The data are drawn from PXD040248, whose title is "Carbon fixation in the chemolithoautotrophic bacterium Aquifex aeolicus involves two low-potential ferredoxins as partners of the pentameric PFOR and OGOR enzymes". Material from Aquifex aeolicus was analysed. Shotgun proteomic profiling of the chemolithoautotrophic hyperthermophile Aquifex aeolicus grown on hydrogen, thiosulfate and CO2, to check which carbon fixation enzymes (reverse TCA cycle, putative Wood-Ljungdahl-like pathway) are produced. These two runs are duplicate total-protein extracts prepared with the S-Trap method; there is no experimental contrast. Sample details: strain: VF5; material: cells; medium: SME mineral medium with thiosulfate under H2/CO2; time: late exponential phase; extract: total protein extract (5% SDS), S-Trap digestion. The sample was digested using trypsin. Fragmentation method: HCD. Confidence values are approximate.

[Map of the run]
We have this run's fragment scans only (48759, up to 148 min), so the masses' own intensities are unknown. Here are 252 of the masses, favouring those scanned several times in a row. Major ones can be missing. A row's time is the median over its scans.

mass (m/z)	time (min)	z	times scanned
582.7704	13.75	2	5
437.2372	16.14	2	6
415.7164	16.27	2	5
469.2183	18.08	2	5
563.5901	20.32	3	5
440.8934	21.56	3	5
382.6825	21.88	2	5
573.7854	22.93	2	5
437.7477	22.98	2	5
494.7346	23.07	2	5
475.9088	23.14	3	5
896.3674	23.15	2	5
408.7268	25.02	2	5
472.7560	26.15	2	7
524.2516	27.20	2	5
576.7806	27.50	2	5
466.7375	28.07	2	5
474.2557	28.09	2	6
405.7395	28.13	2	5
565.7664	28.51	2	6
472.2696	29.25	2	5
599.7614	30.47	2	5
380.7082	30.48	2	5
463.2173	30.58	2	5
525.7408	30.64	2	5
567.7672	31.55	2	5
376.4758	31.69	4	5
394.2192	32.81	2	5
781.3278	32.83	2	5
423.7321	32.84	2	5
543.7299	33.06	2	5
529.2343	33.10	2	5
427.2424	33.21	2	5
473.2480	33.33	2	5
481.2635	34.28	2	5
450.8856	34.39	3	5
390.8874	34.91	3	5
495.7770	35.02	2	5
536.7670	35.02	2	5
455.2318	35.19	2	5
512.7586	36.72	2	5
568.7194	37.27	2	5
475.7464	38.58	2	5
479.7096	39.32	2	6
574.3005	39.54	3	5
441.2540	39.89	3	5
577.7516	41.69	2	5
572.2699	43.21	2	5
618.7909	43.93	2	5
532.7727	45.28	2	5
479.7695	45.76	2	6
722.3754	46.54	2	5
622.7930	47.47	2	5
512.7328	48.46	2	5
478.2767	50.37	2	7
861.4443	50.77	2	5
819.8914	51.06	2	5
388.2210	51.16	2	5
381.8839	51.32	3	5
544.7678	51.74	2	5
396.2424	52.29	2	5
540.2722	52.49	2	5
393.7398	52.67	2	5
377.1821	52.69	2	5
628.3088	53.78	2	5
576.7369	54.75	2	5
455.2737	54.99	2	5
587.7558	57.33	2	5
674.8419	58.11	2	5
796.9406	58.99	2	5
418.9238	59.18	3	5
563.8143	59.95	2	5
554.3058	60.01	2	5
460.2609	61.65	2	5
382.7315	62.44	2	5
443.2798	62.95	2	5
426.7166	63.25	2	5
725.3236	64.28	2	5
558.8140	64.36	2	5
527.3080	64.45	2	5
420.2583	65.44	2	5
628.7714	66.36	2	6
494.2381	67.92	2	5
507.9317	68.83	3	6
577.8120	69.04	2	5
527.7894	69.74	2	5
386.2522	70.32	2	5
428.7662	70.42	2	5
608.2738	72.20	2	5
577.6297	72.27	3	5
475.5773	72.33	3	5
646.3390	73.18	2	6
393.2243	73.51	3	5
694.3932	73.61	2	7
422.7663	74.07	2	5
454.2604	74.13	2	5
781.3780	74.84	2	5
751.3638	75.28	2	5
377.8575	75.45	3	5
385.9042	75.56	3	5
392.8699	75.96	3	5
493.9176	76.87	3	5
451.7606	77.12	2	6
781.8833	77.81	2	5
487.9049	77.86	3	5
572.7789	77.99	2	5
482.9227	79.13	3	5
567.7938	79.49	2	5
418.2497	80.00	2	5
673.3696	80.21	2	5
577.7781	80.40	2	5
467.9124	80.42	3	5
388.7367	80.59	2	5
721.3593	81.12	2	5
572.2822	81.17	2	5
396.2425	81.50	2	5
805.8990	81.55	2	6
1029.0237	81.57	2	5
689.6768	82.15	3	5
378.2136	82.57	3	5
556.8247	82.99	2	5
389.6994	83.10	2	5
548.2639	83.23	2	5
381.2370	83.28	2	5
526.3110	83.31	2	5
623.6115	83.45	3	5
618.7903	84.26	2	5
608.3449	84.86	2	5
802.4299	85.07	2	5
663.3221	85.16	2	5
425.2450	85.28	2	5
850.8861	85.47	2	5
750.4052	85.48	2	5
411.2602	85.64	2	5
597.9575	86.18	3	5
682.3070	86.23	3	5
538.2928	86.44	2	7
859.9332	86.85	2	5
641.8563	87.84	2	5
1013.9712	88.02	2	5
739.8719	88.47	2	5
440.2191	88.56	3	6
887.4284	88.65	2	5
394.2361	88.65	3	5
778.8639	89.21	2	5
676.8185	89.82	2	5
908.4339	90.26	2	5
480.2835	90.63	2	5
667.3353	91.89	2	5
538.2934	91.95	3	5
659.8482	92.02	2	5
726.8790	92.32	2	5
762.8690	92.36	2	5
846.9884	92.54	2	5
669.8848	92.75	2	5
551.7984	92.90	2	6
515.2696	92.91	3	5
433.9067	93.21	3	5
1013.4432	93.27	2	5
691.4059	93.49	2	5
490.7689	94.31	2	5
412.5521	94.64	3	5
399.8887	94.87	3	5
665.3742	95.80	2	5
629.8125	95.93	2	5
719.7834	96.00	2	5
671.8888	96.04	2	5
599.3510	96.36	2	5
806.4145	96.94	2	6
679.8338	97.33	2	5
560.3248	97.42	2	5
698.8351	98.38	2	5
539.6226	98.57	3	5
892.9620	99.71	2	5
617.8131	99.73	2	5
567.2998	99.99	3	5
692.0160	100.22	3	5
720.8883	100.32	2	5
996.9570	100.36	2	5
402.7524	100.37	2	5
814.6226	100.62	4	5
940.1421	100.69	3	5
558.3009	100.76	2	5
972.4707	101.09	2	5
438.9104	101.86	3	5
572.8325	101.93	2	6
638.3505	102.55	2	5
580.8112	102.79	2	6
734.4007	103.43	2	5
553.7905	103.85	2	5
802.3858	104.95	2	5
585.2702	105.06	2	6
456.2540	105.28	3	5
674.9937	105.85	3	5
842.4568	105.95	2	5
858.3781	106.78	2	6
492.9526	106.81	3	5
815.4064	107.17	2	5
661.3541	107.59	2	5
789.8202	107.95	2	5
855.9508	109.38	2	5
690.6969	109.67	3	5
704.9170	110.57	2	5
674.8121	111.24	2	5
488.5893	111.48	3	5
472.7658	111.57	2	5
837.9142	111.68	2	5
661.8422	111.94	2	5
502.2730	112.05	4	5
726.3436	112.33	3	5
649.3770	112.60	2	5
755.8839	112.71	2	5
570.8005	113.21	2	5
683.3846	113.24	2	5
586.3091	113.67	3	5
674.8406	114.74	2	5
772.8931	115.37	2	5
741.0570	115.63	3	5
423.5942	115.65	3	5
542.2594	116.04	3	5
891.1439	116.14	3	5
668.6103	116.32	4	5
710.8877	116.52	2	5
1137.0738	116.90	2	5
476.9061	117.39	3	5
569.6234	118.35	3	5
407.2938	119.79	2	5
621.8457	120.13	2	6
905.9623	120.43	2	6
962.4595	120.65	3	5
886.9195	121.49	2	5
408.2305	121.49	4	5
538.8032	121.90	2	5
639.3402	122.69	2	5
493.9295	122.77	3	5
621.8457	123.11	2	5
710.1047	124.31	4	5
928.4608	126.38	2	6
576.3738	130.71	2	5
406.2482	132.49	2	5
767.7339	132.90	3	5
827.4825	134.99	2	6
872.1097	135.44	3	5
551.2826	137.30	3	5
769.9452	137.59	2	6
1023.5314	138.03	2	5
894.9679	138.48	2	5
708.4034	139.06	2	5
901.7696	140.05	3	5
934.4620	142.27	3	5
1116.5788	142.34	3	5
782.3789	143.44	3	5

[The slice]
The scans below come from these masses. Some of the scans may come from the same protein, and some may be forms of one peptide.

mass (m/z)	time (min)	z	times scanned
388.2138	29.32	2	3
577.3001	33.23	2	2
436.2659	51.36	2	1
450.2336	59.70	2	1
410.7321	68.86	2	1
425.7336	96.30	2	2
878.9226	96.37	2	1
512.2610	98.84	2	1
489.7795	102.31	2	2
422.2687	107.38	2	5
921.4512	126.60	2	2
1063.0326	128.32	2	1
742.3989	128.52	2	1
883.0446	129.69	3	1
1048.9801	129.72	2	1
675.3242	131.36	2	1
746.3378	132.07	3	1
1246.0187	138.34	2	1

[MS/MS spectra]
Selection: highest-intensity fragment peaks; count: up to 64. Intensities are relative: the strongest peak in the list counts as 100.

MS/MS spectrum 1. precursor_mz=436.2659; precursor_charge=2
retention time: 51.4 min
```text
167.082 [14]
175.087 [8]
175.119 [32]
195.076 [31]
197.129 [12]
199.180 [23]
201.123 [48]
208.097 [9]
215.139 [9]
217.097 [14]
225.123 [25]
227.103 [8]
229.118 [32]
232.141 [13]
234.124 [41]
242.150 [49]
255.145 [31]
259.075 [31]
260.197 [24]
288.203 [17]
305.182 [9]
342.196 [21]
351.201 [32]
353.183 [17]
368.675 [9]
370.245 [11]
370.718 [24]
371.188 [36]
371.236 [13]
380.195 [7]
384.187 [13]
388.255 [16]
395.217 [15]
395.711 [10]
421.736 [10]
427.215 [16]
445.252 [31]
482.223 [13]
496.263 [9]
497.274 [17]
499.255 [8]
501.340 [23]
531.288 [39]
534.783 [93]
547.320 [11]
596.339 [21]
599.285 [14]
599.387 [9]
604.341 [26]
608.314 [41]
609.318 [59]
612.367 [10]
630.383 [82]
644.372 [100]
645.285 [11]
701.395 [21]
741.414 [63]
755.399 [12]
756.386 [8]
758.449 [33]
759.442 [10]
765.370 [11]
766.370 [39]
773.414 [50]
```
Interpretation: LQEIQIK
Reliability: 99%
Protein: Spermatogenesis-associated protein 20-like TRX domain-containing protein (aq_2146, O67902)
Matched peaks: y2 (260.197) | y3 (388.255) | y4 (501.340) | y5 (630.383) | y6 (758.449) | b2 (242.150) | b3 (371.188) | y3-H2O (370.245) | y5-H2O (612.367) | y6-NH3 (741.414) | y6-H2O 2+ (370.718) | b2-NH3 (225.123) | b3-H2O (353.183)

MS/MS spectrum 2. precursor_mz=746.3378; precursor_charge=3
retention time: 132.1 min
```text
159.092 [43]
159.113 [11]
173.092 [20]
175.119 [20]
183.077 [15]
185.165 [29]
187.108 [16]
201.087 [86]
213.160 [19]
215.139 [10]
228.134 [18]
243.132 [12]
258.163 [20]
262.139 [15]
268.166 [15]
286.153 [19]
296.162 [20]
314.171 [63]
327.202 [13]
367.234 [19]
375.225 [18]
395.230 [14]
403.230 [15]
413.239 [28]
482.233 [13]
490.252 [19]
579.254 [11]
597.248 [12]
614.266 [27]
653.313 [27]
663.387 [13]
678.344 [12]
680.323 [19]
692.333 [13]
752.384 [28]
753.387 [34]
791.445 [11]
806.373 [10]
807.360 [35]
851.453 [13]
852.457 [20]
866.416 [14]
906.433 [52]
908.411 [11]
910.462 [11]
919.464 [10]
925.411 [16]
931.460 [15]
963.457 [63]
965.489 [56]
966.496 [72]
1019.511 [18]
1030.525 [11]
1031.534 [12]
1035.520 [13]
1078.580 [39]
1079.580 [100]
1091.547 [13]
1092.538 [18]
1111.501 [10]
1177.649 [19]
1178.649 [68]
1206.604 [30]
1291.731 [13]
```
Interpretation: QHAYNPVDWYPWGEEAFK
Reliability: 75%
Protein: Spermatogenesis-associated protein 20-like TRX domain-containing protein (aq_2146, O67902), if the peptide is right
Matched peaks: y6 (680.323) | y7 (866.416) | y8 (963.457) | y8 2+ (482.233) | b5 (614.266) | b8 (925.411) | b9 (1111.501) | b5-NH3 (597.248) | immonium W (159.092)
Another precursor seems to contribute: EAIVINVVYDIDK/2 at m/z 745.91, with b2 (201.087) | y2 (262.139) | b3 (314.171) | y3 (375.225) | b4 (413.239) | y4 (490.252) | y5 (653.313) | y6 (752.384) | y7 (851.453) | y8 (965.489) | y9 (1078.580) | y10 (1177.649)

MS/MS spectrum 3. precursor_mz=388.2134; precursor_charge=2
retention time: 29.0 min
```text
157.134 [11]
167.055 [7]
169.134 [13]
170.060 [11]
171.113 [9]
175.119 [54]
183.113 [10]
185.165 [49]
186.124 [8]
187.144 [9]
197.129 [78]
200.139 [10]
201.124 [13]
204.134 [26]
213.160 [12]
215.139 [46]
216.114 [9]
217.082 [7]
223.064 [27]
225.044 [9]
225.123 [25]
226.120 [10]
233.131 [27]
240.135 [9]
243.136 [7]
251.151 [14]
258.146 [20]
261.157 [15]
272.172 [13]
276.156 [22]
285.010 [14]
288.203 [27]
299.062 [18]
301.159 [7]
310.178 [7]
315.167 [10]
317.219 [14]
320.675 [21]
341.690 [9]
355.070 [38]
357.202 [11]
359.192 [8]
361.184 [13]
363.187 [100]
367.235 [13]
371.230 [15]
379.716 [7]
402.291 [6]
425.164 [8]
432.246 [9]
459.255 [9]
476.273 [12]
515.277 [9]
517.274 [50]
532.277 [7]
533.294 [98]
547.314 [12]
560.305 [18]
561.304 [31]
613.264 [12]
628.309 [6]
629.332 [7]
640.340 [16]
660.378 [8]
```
Interpretation: ELGISEK
Reliability: 95%
Protein: Spermatogenesis-associated protein 20-like TRX domain-containing protein (aq_2146, O67902)
Matched peaks: y2 (276.156) | y3 (363.187) | y4 (476.273) | y5 (533.294) | b2 (243.136) | y2-H2O (258.146) | y5-H2O (515.277) | b2-H2O (225.123) | a2 (215.139) | internal LGIS (371.230)

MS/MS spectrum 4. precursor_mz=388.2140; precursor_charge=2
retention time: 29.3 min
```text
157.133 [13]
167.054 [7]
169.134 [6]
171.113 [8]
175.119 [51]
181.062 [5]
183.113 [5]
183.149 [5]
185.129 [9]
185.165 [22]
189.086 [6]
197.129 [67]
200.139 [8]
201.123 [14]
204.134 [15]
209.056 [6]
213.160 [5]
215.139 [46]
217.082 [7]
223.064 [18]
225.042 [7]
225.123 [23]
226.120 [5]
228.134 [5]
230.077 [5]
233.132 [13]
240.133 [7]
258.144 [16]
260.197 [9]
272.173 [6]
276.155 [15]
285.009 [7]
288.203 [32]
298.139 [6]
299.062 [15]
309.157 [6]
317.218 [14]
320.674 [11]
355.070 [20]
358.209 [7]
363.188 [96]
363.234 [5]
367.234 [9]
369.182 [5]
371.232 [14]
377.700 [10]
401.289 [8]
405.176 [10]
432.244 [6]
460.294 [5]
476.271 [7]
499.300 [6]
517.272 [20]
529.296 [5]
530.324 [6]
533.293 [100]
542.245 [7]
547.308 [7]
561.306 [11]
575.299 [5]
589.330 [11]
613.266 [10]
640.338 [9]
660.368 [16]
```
Same precursor as scan 3 and at about the same time. Recurring here: that scan's y2, y3, y4 and y5.
Interpretation: ELGISEK
Reliability: 98%
Protein: Spermatogenesis-associated protein 20-like TRX domain-containing protein (aq_2146, O67902)
Matched peaks: y2 (276.155) | y3 (363.188) | y4 (476.271) | y5 (533.293) | y2-H2O (258.144) | b2-H2O (225.123) | a2 (215.139) | internal LGIS (371.232)

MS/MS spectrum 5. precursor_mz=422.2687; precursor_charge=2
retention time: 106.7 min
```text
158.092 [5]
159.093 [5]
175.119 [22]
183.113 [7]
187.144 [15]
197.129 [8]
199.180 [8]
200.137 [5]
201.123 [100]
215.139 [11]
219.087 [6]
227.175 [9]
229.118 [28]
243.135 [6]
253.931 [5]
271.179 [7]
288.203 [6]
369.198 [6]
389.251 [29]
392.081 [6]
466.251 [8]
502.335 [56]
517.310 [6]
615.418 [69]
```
Interpretation: DLLLTIR
Reliability: 99%
Protein: Spermatogenesis-associated protein 20-like TRX domain-containing protein (aq_2146, O67902)
Matched peaks: y1 (175.119) | y2 (288.203) | y3 (389.251) | y4 (502.335) | y5 (615.418) | b2 (229.118) | y1-NH3 (158.092) | y2-NH3 (271.179) | a2 (201.123) | internal LT-CO (187.144) | internal LT-H2O (197.129) | internal LL-CO (199.180) | internal LT (215.139) | internal LL (227.175)

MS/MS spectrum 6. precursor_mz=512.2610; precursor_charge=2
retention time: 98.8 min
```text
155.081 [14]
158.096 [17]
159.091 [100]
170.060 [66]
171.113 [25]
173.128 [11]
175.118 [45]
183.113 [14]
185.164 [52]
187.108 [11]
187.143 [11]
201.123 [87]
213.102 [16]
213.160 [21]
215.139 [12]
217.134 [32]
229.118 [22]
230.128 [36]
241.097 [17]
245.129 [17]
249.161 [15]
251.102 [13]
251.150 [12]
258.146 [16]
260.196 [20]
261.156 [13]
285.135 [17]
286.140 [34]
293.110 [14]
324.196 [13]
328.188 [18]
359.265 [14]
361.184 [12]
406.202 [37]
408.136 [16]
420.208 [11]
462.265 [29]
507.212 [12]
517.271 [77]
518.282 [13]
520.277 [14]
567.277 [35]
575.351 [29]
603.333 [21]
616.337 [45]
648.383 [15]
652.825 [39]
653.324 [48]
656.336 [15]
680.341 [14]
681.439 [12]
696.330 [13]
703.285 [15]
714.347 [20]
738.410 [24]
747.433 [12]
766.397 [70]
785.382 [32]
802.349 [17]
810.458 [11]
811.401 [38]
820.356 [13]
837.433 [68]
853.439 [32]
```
Interpretation: WAYEDVIK
Reliability: 99%
Protein: tRNA (guanosine(18)-2'-O)-methyltransferase (trmH, O67577)
Matched peaks: y2 (260.196) | y3 (359.265) | y5 (603.333) | y6 (766.397) | y7 (837.433) | a2 (230.128) | immonium W (159.091)

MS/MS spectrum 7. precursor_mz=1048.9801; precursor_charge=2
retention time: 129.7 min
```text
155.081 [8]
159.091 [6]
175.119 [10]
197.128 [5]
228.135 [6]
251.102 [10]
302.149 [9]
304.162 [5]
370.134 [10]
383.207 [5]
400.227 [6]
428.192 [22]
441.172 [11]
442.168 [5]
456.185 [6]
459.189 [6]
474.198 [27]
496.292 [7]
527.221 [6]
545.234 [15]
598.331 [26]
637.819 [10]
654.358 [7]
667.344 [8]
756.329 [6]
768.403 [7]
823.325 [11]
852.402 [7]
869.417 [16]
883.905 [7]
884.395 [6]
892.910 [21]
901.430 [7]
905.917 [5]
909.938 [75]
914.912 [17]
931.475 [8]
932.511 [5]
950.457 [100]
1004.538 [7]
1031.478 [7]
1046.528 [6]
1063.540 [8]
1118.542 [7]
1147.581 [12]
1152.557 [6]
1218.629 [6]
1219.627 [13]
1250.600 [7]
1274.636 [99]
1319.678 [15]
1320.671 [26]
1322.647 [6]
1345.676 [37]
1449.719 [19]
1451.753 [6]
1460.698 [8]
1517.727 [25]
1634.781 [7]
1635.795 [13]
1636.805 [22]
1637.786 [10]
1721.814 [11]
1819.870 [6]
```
Interpretation: unidentified

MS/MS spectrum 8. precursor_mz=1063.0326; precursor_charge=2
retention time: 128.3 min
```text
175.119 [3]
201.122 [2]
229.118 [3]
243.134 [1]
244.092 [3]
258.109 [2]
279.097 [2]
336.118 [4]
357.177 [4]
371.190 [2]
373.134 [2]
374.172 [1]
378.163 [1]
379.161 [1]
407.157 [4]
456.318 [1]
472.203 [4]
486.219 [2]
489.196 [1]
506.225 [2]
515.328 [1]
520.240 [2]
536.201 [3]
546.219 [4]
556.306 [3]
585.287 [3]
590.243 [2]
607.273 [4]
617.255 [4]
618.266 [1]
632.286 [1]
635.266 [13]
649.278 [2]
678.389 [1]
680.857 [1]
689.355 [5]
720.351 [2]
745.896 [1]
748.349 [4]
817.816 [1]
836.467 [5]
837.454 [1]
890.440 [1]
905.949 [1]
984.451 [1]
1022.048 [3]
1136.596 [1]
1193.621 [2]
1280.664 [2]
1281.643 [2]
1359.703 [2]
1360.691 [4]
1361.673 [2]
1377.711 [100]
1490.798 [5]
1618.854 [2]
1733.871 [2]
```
Interpretation: EVYDGAIPSGNSVSAYNLIR
Reliability: 99%
Protein: Spermatogenesis-associated protein 20-like TRX domain-containing protein (aq_2146, O67902)
Matched peaks: y1 (175.119) | y4 (515.328) | y5 (678.389) | y7 (836.467) | y10 (1136.596) | y11 (1193.621) | y12 (1280.664) | y13 (1377.711) | y13 2+ (689.355) | y14 (1490.798) | y14 2+ (745.896) | y16 (1618.854) | y17 (1733.871) | b2 (229.118) | b6 (635.266) | b7 (748.349) | y13-H2O (1359.703) | y13-NH3 (1360.691) | y13-NH3 2+ (680.857) | b3-H2O (374.172) | b4-H2O (489.196) | b5-H2O (546.219) | b6-H2O (617.255) | a2 (201.122) | a6 (607.273) | a7 (720.351) | internal DGA (244.092) | internal YD (279.097) | internal YDG (336.118) | internal DGAI (357.177) | internal VYD (378.163) | internal YDGA (407.157)

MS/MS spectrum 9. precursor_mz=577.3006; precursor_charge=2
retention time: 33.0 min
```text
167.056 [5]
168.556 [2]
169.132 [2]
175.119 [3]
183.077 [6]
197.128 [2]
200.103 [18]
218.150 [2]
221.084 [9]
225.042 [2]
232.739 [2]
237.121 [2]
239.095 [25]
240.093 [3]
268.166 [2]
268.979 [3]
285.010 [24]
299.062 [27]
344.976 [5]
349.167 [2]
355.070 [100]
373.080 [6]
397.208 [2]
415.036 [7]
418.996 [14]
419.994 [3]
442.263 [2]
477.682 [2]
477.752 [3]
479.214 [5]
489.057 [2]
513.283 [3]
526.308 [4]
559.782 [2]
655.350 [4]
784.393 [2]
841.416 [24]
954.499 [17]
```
Interpretation: AQIGEETIHR
Reliability: 99%
Protein: Spermatogenesis-associated protein 20-like TRX domain-containing protein (aq_2146, O67902)
Matched peaks: y1 (175.119) | y4 (526.308) | y5 (655.350) | y6 (784.393) | y7 (841.416) | y8 (954.499) | y8 2+ (477.752) | b2 (200.103) | b2-NH3 (183.077)

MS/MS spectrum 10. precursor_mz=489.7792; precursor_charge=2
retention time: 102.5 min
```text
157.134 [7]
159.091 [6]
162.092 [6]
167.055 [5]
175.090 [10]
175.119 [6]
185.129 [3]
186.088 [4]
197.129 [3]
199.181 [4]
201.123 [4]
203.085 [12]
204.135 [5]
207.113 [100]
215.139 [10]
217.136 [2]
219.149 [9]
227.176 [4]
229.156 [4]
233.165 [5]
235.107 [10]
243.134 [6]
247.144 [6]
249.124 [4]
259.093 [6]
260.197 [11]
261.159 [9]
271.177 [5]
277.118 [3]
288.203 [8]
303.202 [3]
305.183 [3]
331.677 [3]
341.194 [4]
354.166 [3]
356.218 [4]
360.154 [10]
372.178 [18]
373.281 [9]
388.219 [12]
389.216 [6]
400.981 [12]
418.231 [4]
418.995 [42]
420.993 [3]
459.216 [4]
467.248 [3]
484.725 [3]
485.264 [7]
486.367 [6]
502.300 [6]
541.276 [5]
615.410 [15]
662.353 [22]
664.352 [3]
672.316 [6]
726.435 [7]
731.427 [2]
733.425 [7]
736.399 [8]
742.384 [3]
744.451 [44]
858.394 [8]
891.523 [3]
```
Interpretation: SFEEIILK
Reliability: 99%
Protein: Uncharacterized protein aq_1534 (aq_1534, O67492)
Matched peaks: y2 (260.197) | y3 (373.281) | y4 (486.367) | y5 (615.410) | y6 (744.451) | y7 (891.523) | b2 (235.107) | y6-H2O (726.435) | a2 (207.113) | internal EEI-H2O (354.166) | internal EII (356.218) | internal EEI (372.178) | internal EEII (485.264)
Another precursor seems to contribute: GGAILAQWMAEHGK/3 at m/z 490.25, with b3 (186.088) | y2 (204.135) | y3 (341.194) | y5 (541.276) | y6 (672.316) | y7 (858.394)

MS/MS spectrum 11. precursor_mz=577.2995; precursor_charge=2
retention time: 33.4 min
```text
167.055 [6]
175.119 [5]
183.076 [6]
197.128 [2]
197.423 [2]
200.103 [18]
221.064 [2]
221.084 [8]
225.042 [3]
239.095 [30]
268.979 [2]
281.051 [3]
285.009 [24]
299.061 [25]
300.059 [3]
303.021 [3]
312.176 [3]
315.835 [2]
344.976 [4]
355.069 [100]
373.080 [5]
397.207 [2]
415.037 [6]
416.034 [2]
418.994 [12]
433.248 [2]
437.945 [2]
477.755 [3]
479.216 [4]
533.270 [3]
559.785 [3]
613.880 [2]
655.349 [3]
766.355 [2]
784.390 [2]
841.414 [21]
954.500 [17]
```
The same precursor as scan 9 and at about the same time. Recurring here: scan 9's b2, y1, y5, y6, y7, y8 and y8 2+.
Interpretation: AQIGEETIHR
Reliability: 99%
Protein: Spermatogenesis-associated protein 20-like TRX domain-containing protein (aq_2146, O67902)
Matched peaks: y1 (175.119) | y2 (312.176) | y5 (655.349) | y6 (784.390) | y7 (841.414) | y8 (954.500) | y8 2+ (477.755) | b2 (200.103) | y9-NH3 2+ (533.270) | b2-NH3 (183.076)

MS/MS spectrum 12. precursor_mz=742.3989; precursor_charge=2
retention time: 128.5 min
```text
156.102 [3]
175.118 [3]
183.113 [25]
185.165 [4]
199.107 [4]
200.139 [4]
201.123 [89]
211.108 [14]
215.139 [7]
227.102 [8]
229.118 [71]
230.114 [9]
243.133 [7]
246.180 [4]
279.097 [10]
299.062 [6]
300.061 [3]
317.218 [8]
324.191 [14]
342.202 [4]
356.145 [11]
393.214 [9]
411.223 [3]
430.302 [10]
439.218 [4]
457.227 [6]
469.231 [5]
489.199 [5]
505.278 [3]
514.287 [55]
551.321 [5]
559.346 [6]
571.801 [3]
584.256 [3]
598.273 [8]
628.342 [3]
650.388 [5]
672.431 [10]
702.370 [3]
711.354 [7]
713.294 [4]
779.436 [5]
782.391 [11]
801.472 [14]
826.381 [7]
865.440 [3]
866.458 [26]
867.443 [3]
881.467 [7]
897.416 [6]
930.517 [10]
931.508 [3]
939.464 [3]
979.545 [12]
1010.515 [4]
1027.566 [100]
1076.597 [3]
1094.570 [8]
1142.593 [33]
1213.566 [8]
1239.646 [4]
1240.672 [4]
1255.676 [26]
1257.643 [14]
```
Interpretation: EVLDPEELELAVK
Reliability: 99%
Protein: Spermatogenesis-associated protein 20-like TRX domain-containing protein (aq_2146, O67902)
Matched peaks: y2 (246.180) | y3 (317.218) | y4 (430.302) | y5 (559.346) | y6 (672.431) | y7 (801.472) | y8 (930.517) | y9 (1027.566) | y9 2+ (514.287) | y10 (1142.593) | y10 2+ (571.801) | y11 (1255.676) | y11 2+ (628.342) | b2 (229.118) | b3 (342.202) | b4 (457.227) | y9-H2O 2+ (505.278) | b2-H2O (211.108) | b3-H2O (324.191) | b4-H2O (439.218) | a2 (201.123) | internal PE-CO (199.107) | internal EL-CO (215.139) | internal PE (227.102) | internal EL (243.133) | internal PEE (356.145) | internal PEEL (469.231) | internal PEELE (598.273) | internal PEELEL (711.354)
Another precursor seems to contribute: EVYDISEVGFSIK/2 at m/z 743.37, with y5 (551.321) | y6 (650.388) | y8 (866.458) | y9 (979.545) | y10 (1094.570) | y11 (1257.643)

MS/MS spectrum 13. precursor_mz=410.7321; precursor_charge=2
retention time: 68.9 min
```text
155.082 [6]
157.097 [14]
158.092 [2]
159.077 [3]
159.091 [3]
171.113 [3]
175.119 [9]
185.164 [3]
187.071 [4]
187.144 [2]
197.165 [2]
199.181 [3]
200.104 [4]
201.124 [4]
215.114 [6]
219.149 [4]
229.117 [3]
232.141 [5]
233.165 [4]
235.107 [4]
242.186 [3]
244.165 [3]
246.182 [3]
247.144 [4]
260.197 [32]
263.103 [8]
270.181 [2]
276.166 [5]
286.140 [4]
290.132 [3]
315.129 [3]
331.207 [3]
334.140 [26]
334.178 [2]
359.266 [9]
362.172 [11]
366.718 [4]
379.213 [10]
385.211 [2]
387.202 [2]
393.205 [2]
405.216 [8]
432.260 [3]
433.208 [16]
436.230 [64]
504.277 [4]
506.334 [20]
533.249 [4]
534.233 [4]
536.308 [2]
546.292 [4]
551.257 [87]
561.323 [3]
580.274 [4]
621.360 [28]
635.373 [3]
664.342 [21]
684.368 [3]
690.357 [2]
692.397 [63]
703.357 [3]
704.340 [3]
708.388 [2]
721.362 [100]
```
Interpretation: GAADFVLK
Reliability: 99%
Protein: Spermatogenesis-associated protein 20-like TRX domain-containing protein (aq_2146, O67902)
Matched peaks: y2 (260.197) | y3 (359.266) | y4 (506.334) | y5 (621.360) | y6 (692.397) | b3 (200.104) | b4 (315.129) | y2-H2O (242.186) | internal ADF (334.140) | internal DFV (362.172) | internal ADFV (433.208)

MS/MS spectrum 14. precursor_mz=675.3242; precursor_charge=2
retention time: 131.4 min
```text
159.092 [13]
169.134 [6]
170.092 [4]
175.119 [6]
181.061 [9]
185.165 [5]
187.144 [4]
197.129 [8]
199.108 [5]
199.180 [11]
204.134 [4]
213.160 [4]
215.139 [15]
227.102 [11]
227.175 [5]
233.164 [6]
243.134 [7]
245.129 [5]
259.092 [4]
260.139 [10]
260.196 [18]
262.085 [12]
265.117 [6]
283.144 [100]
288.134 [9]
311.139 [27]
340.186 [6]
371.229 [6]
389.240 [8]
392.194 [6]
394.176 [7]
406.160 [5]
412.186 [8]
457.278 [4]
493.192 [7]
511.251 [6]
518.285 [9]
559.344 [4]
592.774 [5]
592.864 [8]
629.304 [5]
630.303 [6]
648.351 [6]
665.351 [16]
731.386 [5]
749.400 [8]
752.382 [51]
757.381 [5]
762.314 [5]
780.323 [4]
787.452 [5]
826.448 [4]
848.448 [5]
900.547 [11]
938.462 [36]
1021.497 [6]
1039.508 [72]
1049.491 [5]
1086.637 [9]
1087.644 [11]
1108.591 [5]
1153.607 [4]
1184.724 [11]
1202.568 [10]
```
Interpretation: FYTWSFEELK
Reliability: 99%
Protein: Spermatogenesis-associated protein 20-like TRX domain-containing protein (aq_2146, O67902)
Matched peaks: y2 (260.196) | y3 (389.240) | y4 (518.285) | y5 (665.351) | y6 (752.382) | y7 (938.462) | y8 (1039.508) | y9 (1202.568) | b2 (311.139) | b3 (412.186) | y3-H2O (371.229) | y8-H2O (1021.497) | y8-H2O 2+ (511.251) | b3-H2O (394.176) | a2 (283.144) | internal EL-CO (215.139) | internal EL (243.134) | internal EE (259.092) | internal TW-CO (260.139) | internal YT (265.117) | internal TW (288.134) | internal FEE (406.160) | internal SFEE (493.192) | immonium W (159.092)
Another precursor seems to contribute: NM(ox)SVLEVAELVK/2 at m/z 674.36, with b2 (262.085) | y5 (559.344) | y7 (787.452) | y8 (900.547) | y10 (1086.637)

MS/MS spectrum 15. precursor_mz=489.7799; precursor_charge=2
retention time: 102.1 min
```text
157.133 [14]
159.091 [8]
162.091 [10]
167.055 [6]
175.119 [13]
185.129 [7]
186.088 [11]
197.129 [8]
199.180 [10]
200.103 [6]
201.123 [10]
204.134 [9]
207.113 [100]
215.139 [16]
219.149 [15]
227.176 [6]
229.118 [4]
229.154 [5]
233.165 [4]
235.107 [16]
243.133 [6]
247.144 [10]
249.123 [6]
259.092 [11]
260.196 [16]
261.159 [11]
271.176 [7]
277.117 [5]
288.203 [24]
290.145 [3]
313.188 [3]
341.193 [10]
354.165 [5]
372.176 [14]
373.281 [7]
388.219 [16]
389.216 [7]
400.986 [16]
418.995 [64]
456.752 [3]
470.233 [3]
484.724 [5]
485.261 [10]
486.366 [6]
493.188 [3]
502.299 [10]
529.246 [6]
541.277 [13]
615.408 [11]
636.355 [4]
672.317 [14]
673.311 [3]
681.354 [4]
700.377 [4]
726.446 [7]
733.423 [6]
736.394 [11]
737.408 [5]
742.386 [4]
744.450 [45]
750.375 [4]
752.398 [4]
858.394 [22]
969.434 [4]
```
Same precursor as scan 10 and at about the same time. The peaks in common include scan 10's b2, y2, y3, y4, y5 and y6.
Interpretation: SFEEIILK
Reliability: 99%
Protein: Uncharacterized protein aq_1534 (aq_1534, O67492)
Matched peaks: y2 (260.196) | y3 (373.281) | y4 (486.366) | y5 (615.408) | y6 (744.450) | b2 (235.107) | b4 (493.188) | y6-H2O (726.446) | a2 (207.113) | internal EEI-H2O (354.165) | internal EEI (372.176) | internal EEII (485.261)
Another precursor seems to contribute: GGAILAQWMAEHGK/3 at m/z 490.25, with b3 (186.088) | y2 (204.134) | y3 (341.193) | y4 (470.233) | y6 (672.317) | y7 (858.394)

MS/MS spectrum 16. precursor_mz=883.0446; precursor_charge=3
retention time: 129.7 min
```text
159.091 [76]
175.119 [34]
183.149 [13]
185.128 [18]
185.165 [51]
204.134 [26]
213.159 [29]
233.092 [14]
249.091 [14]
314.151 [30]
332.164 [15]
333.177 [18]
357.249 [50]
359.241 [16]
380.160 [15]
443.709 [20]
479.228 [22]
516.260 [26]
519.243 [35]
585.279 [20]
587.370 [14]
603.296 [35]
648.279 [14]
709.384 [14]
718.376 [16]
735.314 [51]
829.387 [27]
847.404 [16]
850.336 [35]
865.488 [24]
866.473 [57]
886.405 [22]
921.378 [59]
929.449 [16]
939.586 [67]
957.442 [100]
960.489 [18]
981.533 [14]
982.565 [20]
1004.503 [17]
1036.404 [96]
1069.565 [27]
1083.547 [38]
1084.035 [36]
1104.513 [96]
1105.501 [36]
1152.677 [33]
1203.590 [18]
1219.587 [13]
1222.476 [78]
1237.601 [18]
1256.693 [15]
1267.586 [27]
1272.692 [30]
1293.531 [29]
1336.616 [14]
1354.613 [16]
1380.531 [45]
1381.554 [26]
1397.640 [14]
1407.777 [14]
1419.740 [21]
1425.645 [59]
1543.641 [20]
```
Interpretation: RDMLSPEGAFYSAWDADSEGEEGK
Reliability: 99%
Protein: Spermatogenesis-associated protein 20-like TRX domain-containing protein (aq_2146, O67902)
Matched peaks: y2 (204.134) | y3 (333.177) | y5 (519.243) | y6 (648.279) | y7 (735.314) | y8 (850.336) | y9 (921.378) | y10 (1036.404) | y11 (1222.476) | y12 (1293.531) | y13 (1380.531) | y14 (1543.641) | b4 (516.260) | b5 (603.296) | b7 (829.387) | b8 (886.405) | b8 2+ (443.709) | b9 (957.442) | b9 2+ (479.228) | b10 (1104.513) | b11 (1267.586) | b12 (1354.613) | b13 (1425.645) | b5-H2O (585.279) | b12-H2O (1336.616) | a9 (929.449) | internal MLS-H2O (314.151) | internal MLS (332.164) | immonium W (159.091)

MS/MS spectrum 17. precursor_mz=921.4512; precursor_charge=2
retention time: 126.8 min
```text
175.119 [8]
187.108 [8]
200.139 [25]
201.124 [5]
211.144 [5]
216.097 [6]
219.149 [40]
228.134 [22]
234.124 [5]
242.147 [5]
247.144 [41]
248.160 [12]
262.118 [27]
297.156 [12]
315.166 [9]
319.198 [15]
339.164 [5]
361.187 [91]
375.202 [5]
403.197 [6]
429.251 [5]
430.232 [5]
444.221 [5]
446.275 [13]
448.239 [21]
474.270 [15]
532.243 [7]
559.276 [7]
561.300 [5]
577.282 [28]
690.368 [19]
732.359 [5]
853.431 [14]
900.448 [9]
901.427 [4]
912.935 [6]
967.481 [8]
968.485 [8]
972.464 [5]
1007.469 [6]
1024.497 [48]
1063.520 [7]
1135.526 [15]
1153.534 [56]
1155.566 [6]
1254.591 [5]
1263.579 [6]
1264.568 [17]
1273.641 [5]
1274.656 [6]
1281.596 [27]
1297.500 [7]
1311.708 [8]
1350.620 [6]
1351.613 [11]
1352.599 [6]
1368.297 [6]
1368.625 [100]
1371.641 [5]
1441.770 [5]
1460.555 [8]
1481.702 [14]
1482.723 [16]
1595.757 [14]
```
Interpretation: VFNLSQEGNYLEEATK
Reliability: 99%
Protein: Spermatogenesis-associated protein 20-like TRX domain-containing protein (aq_2146, O67902)
Matched peaks: y2 (248.160) | y3 (319.198) | y4 (448.239) | y5 (577.282) | y6 (690.368) | y7 (853.431) | y8 (967.481) | y9 (1024.497) | y10 (1153.534) | y11 (1281.596) | y12 (1368.625) | y13 (1481.702) | y14 (1595.757) | b2 (247.144) | b3 (361.187) | b4 (474.270) | b5 (561.300) | y4-H2O (430.232) | y5-H2O (559.276) | y9-NH3 (1007.469) | y11-H2O (1263.579) | y11-NH3 (1264.568) | y12-H2O (1350.620) | y13-H2O 2+ (732.359) | a2 (219.149) | a4 (446.275) | precursor-NH3 2+ (912.935) | internal NL-CO (200.139) | internal LS (201.124) | internal SQ (216.097) | internal NL (228.134) | internal FN-CO (234.124) | internal FN (262.118) | internal NLS-H2O (297.156) | internal NLS (315.166) | internal FNL (375.202) | y8 iso1 (968.485)

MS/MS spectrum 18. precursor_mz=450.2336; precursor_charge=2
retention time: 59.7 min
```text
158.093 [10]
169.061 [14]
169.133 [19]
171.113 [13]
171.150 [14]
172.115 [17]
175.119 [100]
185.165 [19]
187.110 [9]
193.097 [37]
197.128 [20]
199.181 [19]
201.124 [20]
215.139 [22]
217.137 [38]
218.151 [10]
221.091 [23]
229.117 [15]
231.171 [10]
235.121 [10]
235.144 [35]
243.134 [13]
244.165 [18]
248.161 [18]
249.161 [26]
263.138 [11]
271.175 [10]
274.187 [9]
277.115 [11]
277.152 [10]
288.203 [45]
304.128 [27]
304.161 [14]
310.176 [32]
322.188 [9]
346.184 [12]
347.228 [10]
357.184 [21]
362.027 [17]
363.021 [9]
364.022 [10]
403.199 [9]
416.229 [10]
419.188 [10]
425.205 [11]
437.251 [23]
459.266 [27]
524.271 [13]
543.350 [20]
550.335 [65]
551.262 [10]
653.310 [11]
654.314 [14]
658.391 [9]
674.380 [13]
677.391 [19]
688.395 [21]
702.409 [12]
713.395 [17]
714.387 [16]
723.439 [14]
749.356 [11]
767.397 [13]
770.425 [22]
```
Interpretation: EGYVYLR
Reliability: 99%
Protein: Uncharacterized protein aq_1534 (aq_1534, O67492)
Matched peaks: y1 (175.119) | y2 (288.203) | y4 (550.335) | y5 (713.395) | y6 (770.425) | y1-NH3 (158.093) | y2-NH3 (271.175) | b2-H2O (169.061)

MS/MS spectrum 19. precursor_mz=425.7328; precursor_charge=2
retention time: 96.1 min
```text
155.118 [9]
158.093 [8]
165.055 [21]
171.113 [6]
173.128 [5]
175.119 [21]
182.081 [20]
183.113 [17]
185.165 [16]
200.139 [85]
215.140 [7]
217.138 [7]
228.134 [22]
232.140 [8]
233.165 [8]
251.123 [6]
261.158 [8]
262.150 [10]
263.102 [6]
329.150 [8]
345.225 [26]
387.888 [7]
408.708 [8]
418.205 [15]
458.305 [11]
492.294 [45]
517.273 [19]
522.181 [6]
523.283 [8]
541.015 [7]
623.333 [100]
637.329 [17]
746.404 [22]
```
Interpretation: NLMFLGR
Reliability: 99%
Protein: Spermatogenesis-associated protein 20-like TRX domain-containing protein (aq_2146, O67902)
Matched peaks: y1 (175.119) | y2 (232.140) | y3 (345.225) | y4 (492.294) | y5 (623.333) | b2 (228.134) | y1-NH3 (158.093) | a2 (200.139) | internal LG (171.113) | internal FL-CO (233.165) | internal FL (261.158)

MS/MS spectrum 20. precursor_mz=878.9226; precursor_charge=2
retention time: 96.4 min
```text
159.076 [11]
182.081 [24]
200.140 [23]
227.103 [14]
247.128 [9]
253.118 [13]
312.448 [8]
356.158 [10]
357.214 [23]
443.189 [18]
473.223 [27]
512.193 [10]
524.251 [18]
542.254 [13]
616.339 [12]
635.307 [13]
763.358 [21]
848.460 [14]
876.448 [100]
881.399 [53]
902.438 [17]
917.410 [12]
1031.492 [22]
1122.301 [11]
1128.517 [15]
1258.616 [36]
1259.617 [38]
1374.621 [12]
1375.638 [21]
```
Interpretation: KEVYDGAIPSGNSVSAY
Reliability: 90%
Protein: Spermatogenesis-associated protein 20-like TRX domain-containing protein (aq_2146, O67902)
Matched peaks: y1 (182.081) | y2 (253.118) | y9 (881.399) | b3 (357.214) | b5 (635.307) | b7 (763.358) | b8 (876.448) | internal PSGN (356.158) | internal PSGNS (443.189) | internal PSGNSV (542.254)

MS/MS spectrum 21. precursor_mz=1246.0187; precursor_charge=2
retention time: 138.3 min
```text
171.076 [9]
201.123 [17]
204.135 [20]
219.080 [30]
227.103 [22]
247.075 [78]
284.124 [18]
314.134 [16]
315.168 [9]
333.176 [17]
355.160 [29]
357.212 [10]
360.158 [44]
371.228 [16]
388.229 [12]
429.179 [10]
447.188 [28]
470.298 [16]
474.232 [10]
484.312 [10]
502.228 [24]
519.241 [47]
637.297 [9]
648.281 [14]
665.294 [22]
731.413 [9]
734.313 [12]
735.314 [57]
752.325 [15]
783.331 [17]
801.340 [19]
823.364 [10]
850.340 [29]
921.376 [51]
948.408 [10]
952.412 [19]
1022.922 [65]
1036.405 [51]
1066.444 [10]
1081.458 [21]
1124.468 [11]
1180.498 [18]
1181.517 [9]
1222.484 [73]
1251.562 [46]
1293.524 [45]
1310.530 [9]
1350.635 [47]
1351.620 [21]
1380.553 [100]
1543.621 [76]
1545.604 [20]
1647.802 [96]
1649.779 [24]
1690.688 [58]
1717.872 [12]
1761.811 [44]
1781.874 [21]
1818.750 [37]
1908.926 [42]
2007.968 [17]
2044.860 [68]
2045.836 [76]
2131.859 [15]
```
Relative to scan 16, this peptide measures about 156.09 Da lighter. The peaks in common include that scan's y7, y8, y9, y10, y11, y12, y13 and y14. Moved by the same mass: scan 16's b9 to 801.340 (b8 here), b10 to 948.408 (b9 here).
Interpretation: DMLSPEGAFYSAWDADSEGEEGK
Reliability: 99%
Protein: Spermatogenesis-associated protein 20-like TRX domain-containing protein (aq_2146, O67902)
Matched peaks: y2 (204.135) | y3 (333.176) | y5 (519.241) | y6 (648.281) | y7 (735.314) | y8 (850.340) | y9 (921.376) | y10 (1036.405) | y11 (1222.484) | y12 (1293.524) | y13 (1380.553) | y14 (1543.621) | y15 (1690.688) | y17 (1818.750) | y19 (2044.860) | y19 2+ (1022.922) | y20 (2131.859) | y20 2+ (1066.444) | b2 (247.075) | b3 (360.158) | b4 (447.188) | b8 (801.340) | b9 (948.408) | y3-H2O (315.168) | b4-H2O (429.179) | b8-H2O (783.331) | b11-H2O (1180.498) | a2 (219.080) | internal LS (201.123) | internal PE (227.103) | internal PEG (284.124) | internal SPE (314.134) | internal PEGA (355.160) | internal PEGAF (502.228) | internal PEGAFY (665.294)
Another precursor seems to contribute: IIGSLVFNPTVVAVEGNYDDVNR/2 at m/z 1246.14, with b4 (371.228) | y3 (388.229) | b5 (484.312) | y8 (952.412) | y9 (1081.458) | y11 (1251.562) | y12 (1350.635) | y15 (1647.802) | y18 (2007.968)

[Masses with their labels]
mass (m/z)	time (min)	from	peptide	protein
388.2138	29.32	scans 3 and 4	ELGISEK	Spermatogenesis-associated protein 20-like TRX domain-containing protein (O67902)
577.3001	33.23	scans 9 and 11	AQIGEETIHR	Spermatogenesis-associated protein 20-like TRX domain-containing protein (O67902)
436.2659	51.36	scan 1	LQEIQIK	Spermatogenesis-associated protein 20-like TRX domain-containing protein (O67902)
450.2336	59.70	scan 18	EGYVYLR	aq_1534
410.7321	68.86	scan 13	GAADFVLK	Spermatogenesis-associated protein 20-like TRX domain-containing protein (O67902)
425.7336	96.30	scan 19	NLMFLGR	Spermatogenesis-associated protein 20-like TRX domain-containing protein (O67902)
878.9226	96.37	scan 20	KEVYDGAIPSGNSVSAY	Spermatogenesis-associated protein 20-like TRX domain-containing protein (O67902)
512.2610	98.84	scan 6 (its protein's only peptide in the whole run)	WAYEDVIK	trmH (rests on one peptide)
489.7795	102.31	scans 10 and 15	SFEEIILK	aq_1534
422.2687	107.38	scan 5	DLLLTIR	Spermatogenesis-associated protein 20-like TRX domain-containing protein (O67902)
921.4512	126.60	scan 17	VFNLSQEGNYLEEATK	Spermatogenesis-associated protein 20-like TRX domain-containing protein (O67902)
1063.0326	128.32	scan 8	EVYDGAIPSGNSVSAYNLIR	Spermatogenesis-associated protein 20-like TRX domain-containing protein (O67902)
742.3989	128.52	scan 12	EVLDPEELELAVK	Spermatogenesis-associated protein 20-like TRX domain-containing protein (O67902)
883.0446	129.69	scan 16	RDMLSPEGAFYSAWDADSEGEEGK	Spermatogenesis-associated protein 20-like TRX domain-containing protein (O67902)
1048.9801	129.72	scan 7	unknown	-
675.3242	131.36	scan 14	FYTWSFEELK	Spermatogenesis-associated protein 20-like TRX domain-containing protein (O67902)
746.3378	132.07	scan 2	QHAYNPVDWYPWGEEAFK (uncertain)	Spermatogenesis-associated protein 20-like TRX domain-containing protein (O67902), if the peptide is right
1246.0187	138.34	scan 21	DMLSPEGAFYSAWDADSEGEEGK	Spermatogenesis-associated protein 20-like TRX domain-containing protein (O67902)

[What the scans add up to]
- Scans 1, 3, 4, 5, 8, 9, 11, 12, 13, 14, 16, 17, 19, 20 and 21: 13 peptides of Spermatogenesis-associated protein 20-like TRX domain-containing protein (aq_2146, O67902). These scans cover residues 139-145, 176-185, 212-218, 305-367, 387-393, 452-459, 512-518 and 543-563 of its 692 residues. Scan 2 may belong here too.
- Scans 10, 15 and 18: 2 peptides of Uncharacterized protein aq_1534 (aq_1534, O67492). These scans cover residues 104-110 and 129-136 of its 170 residues.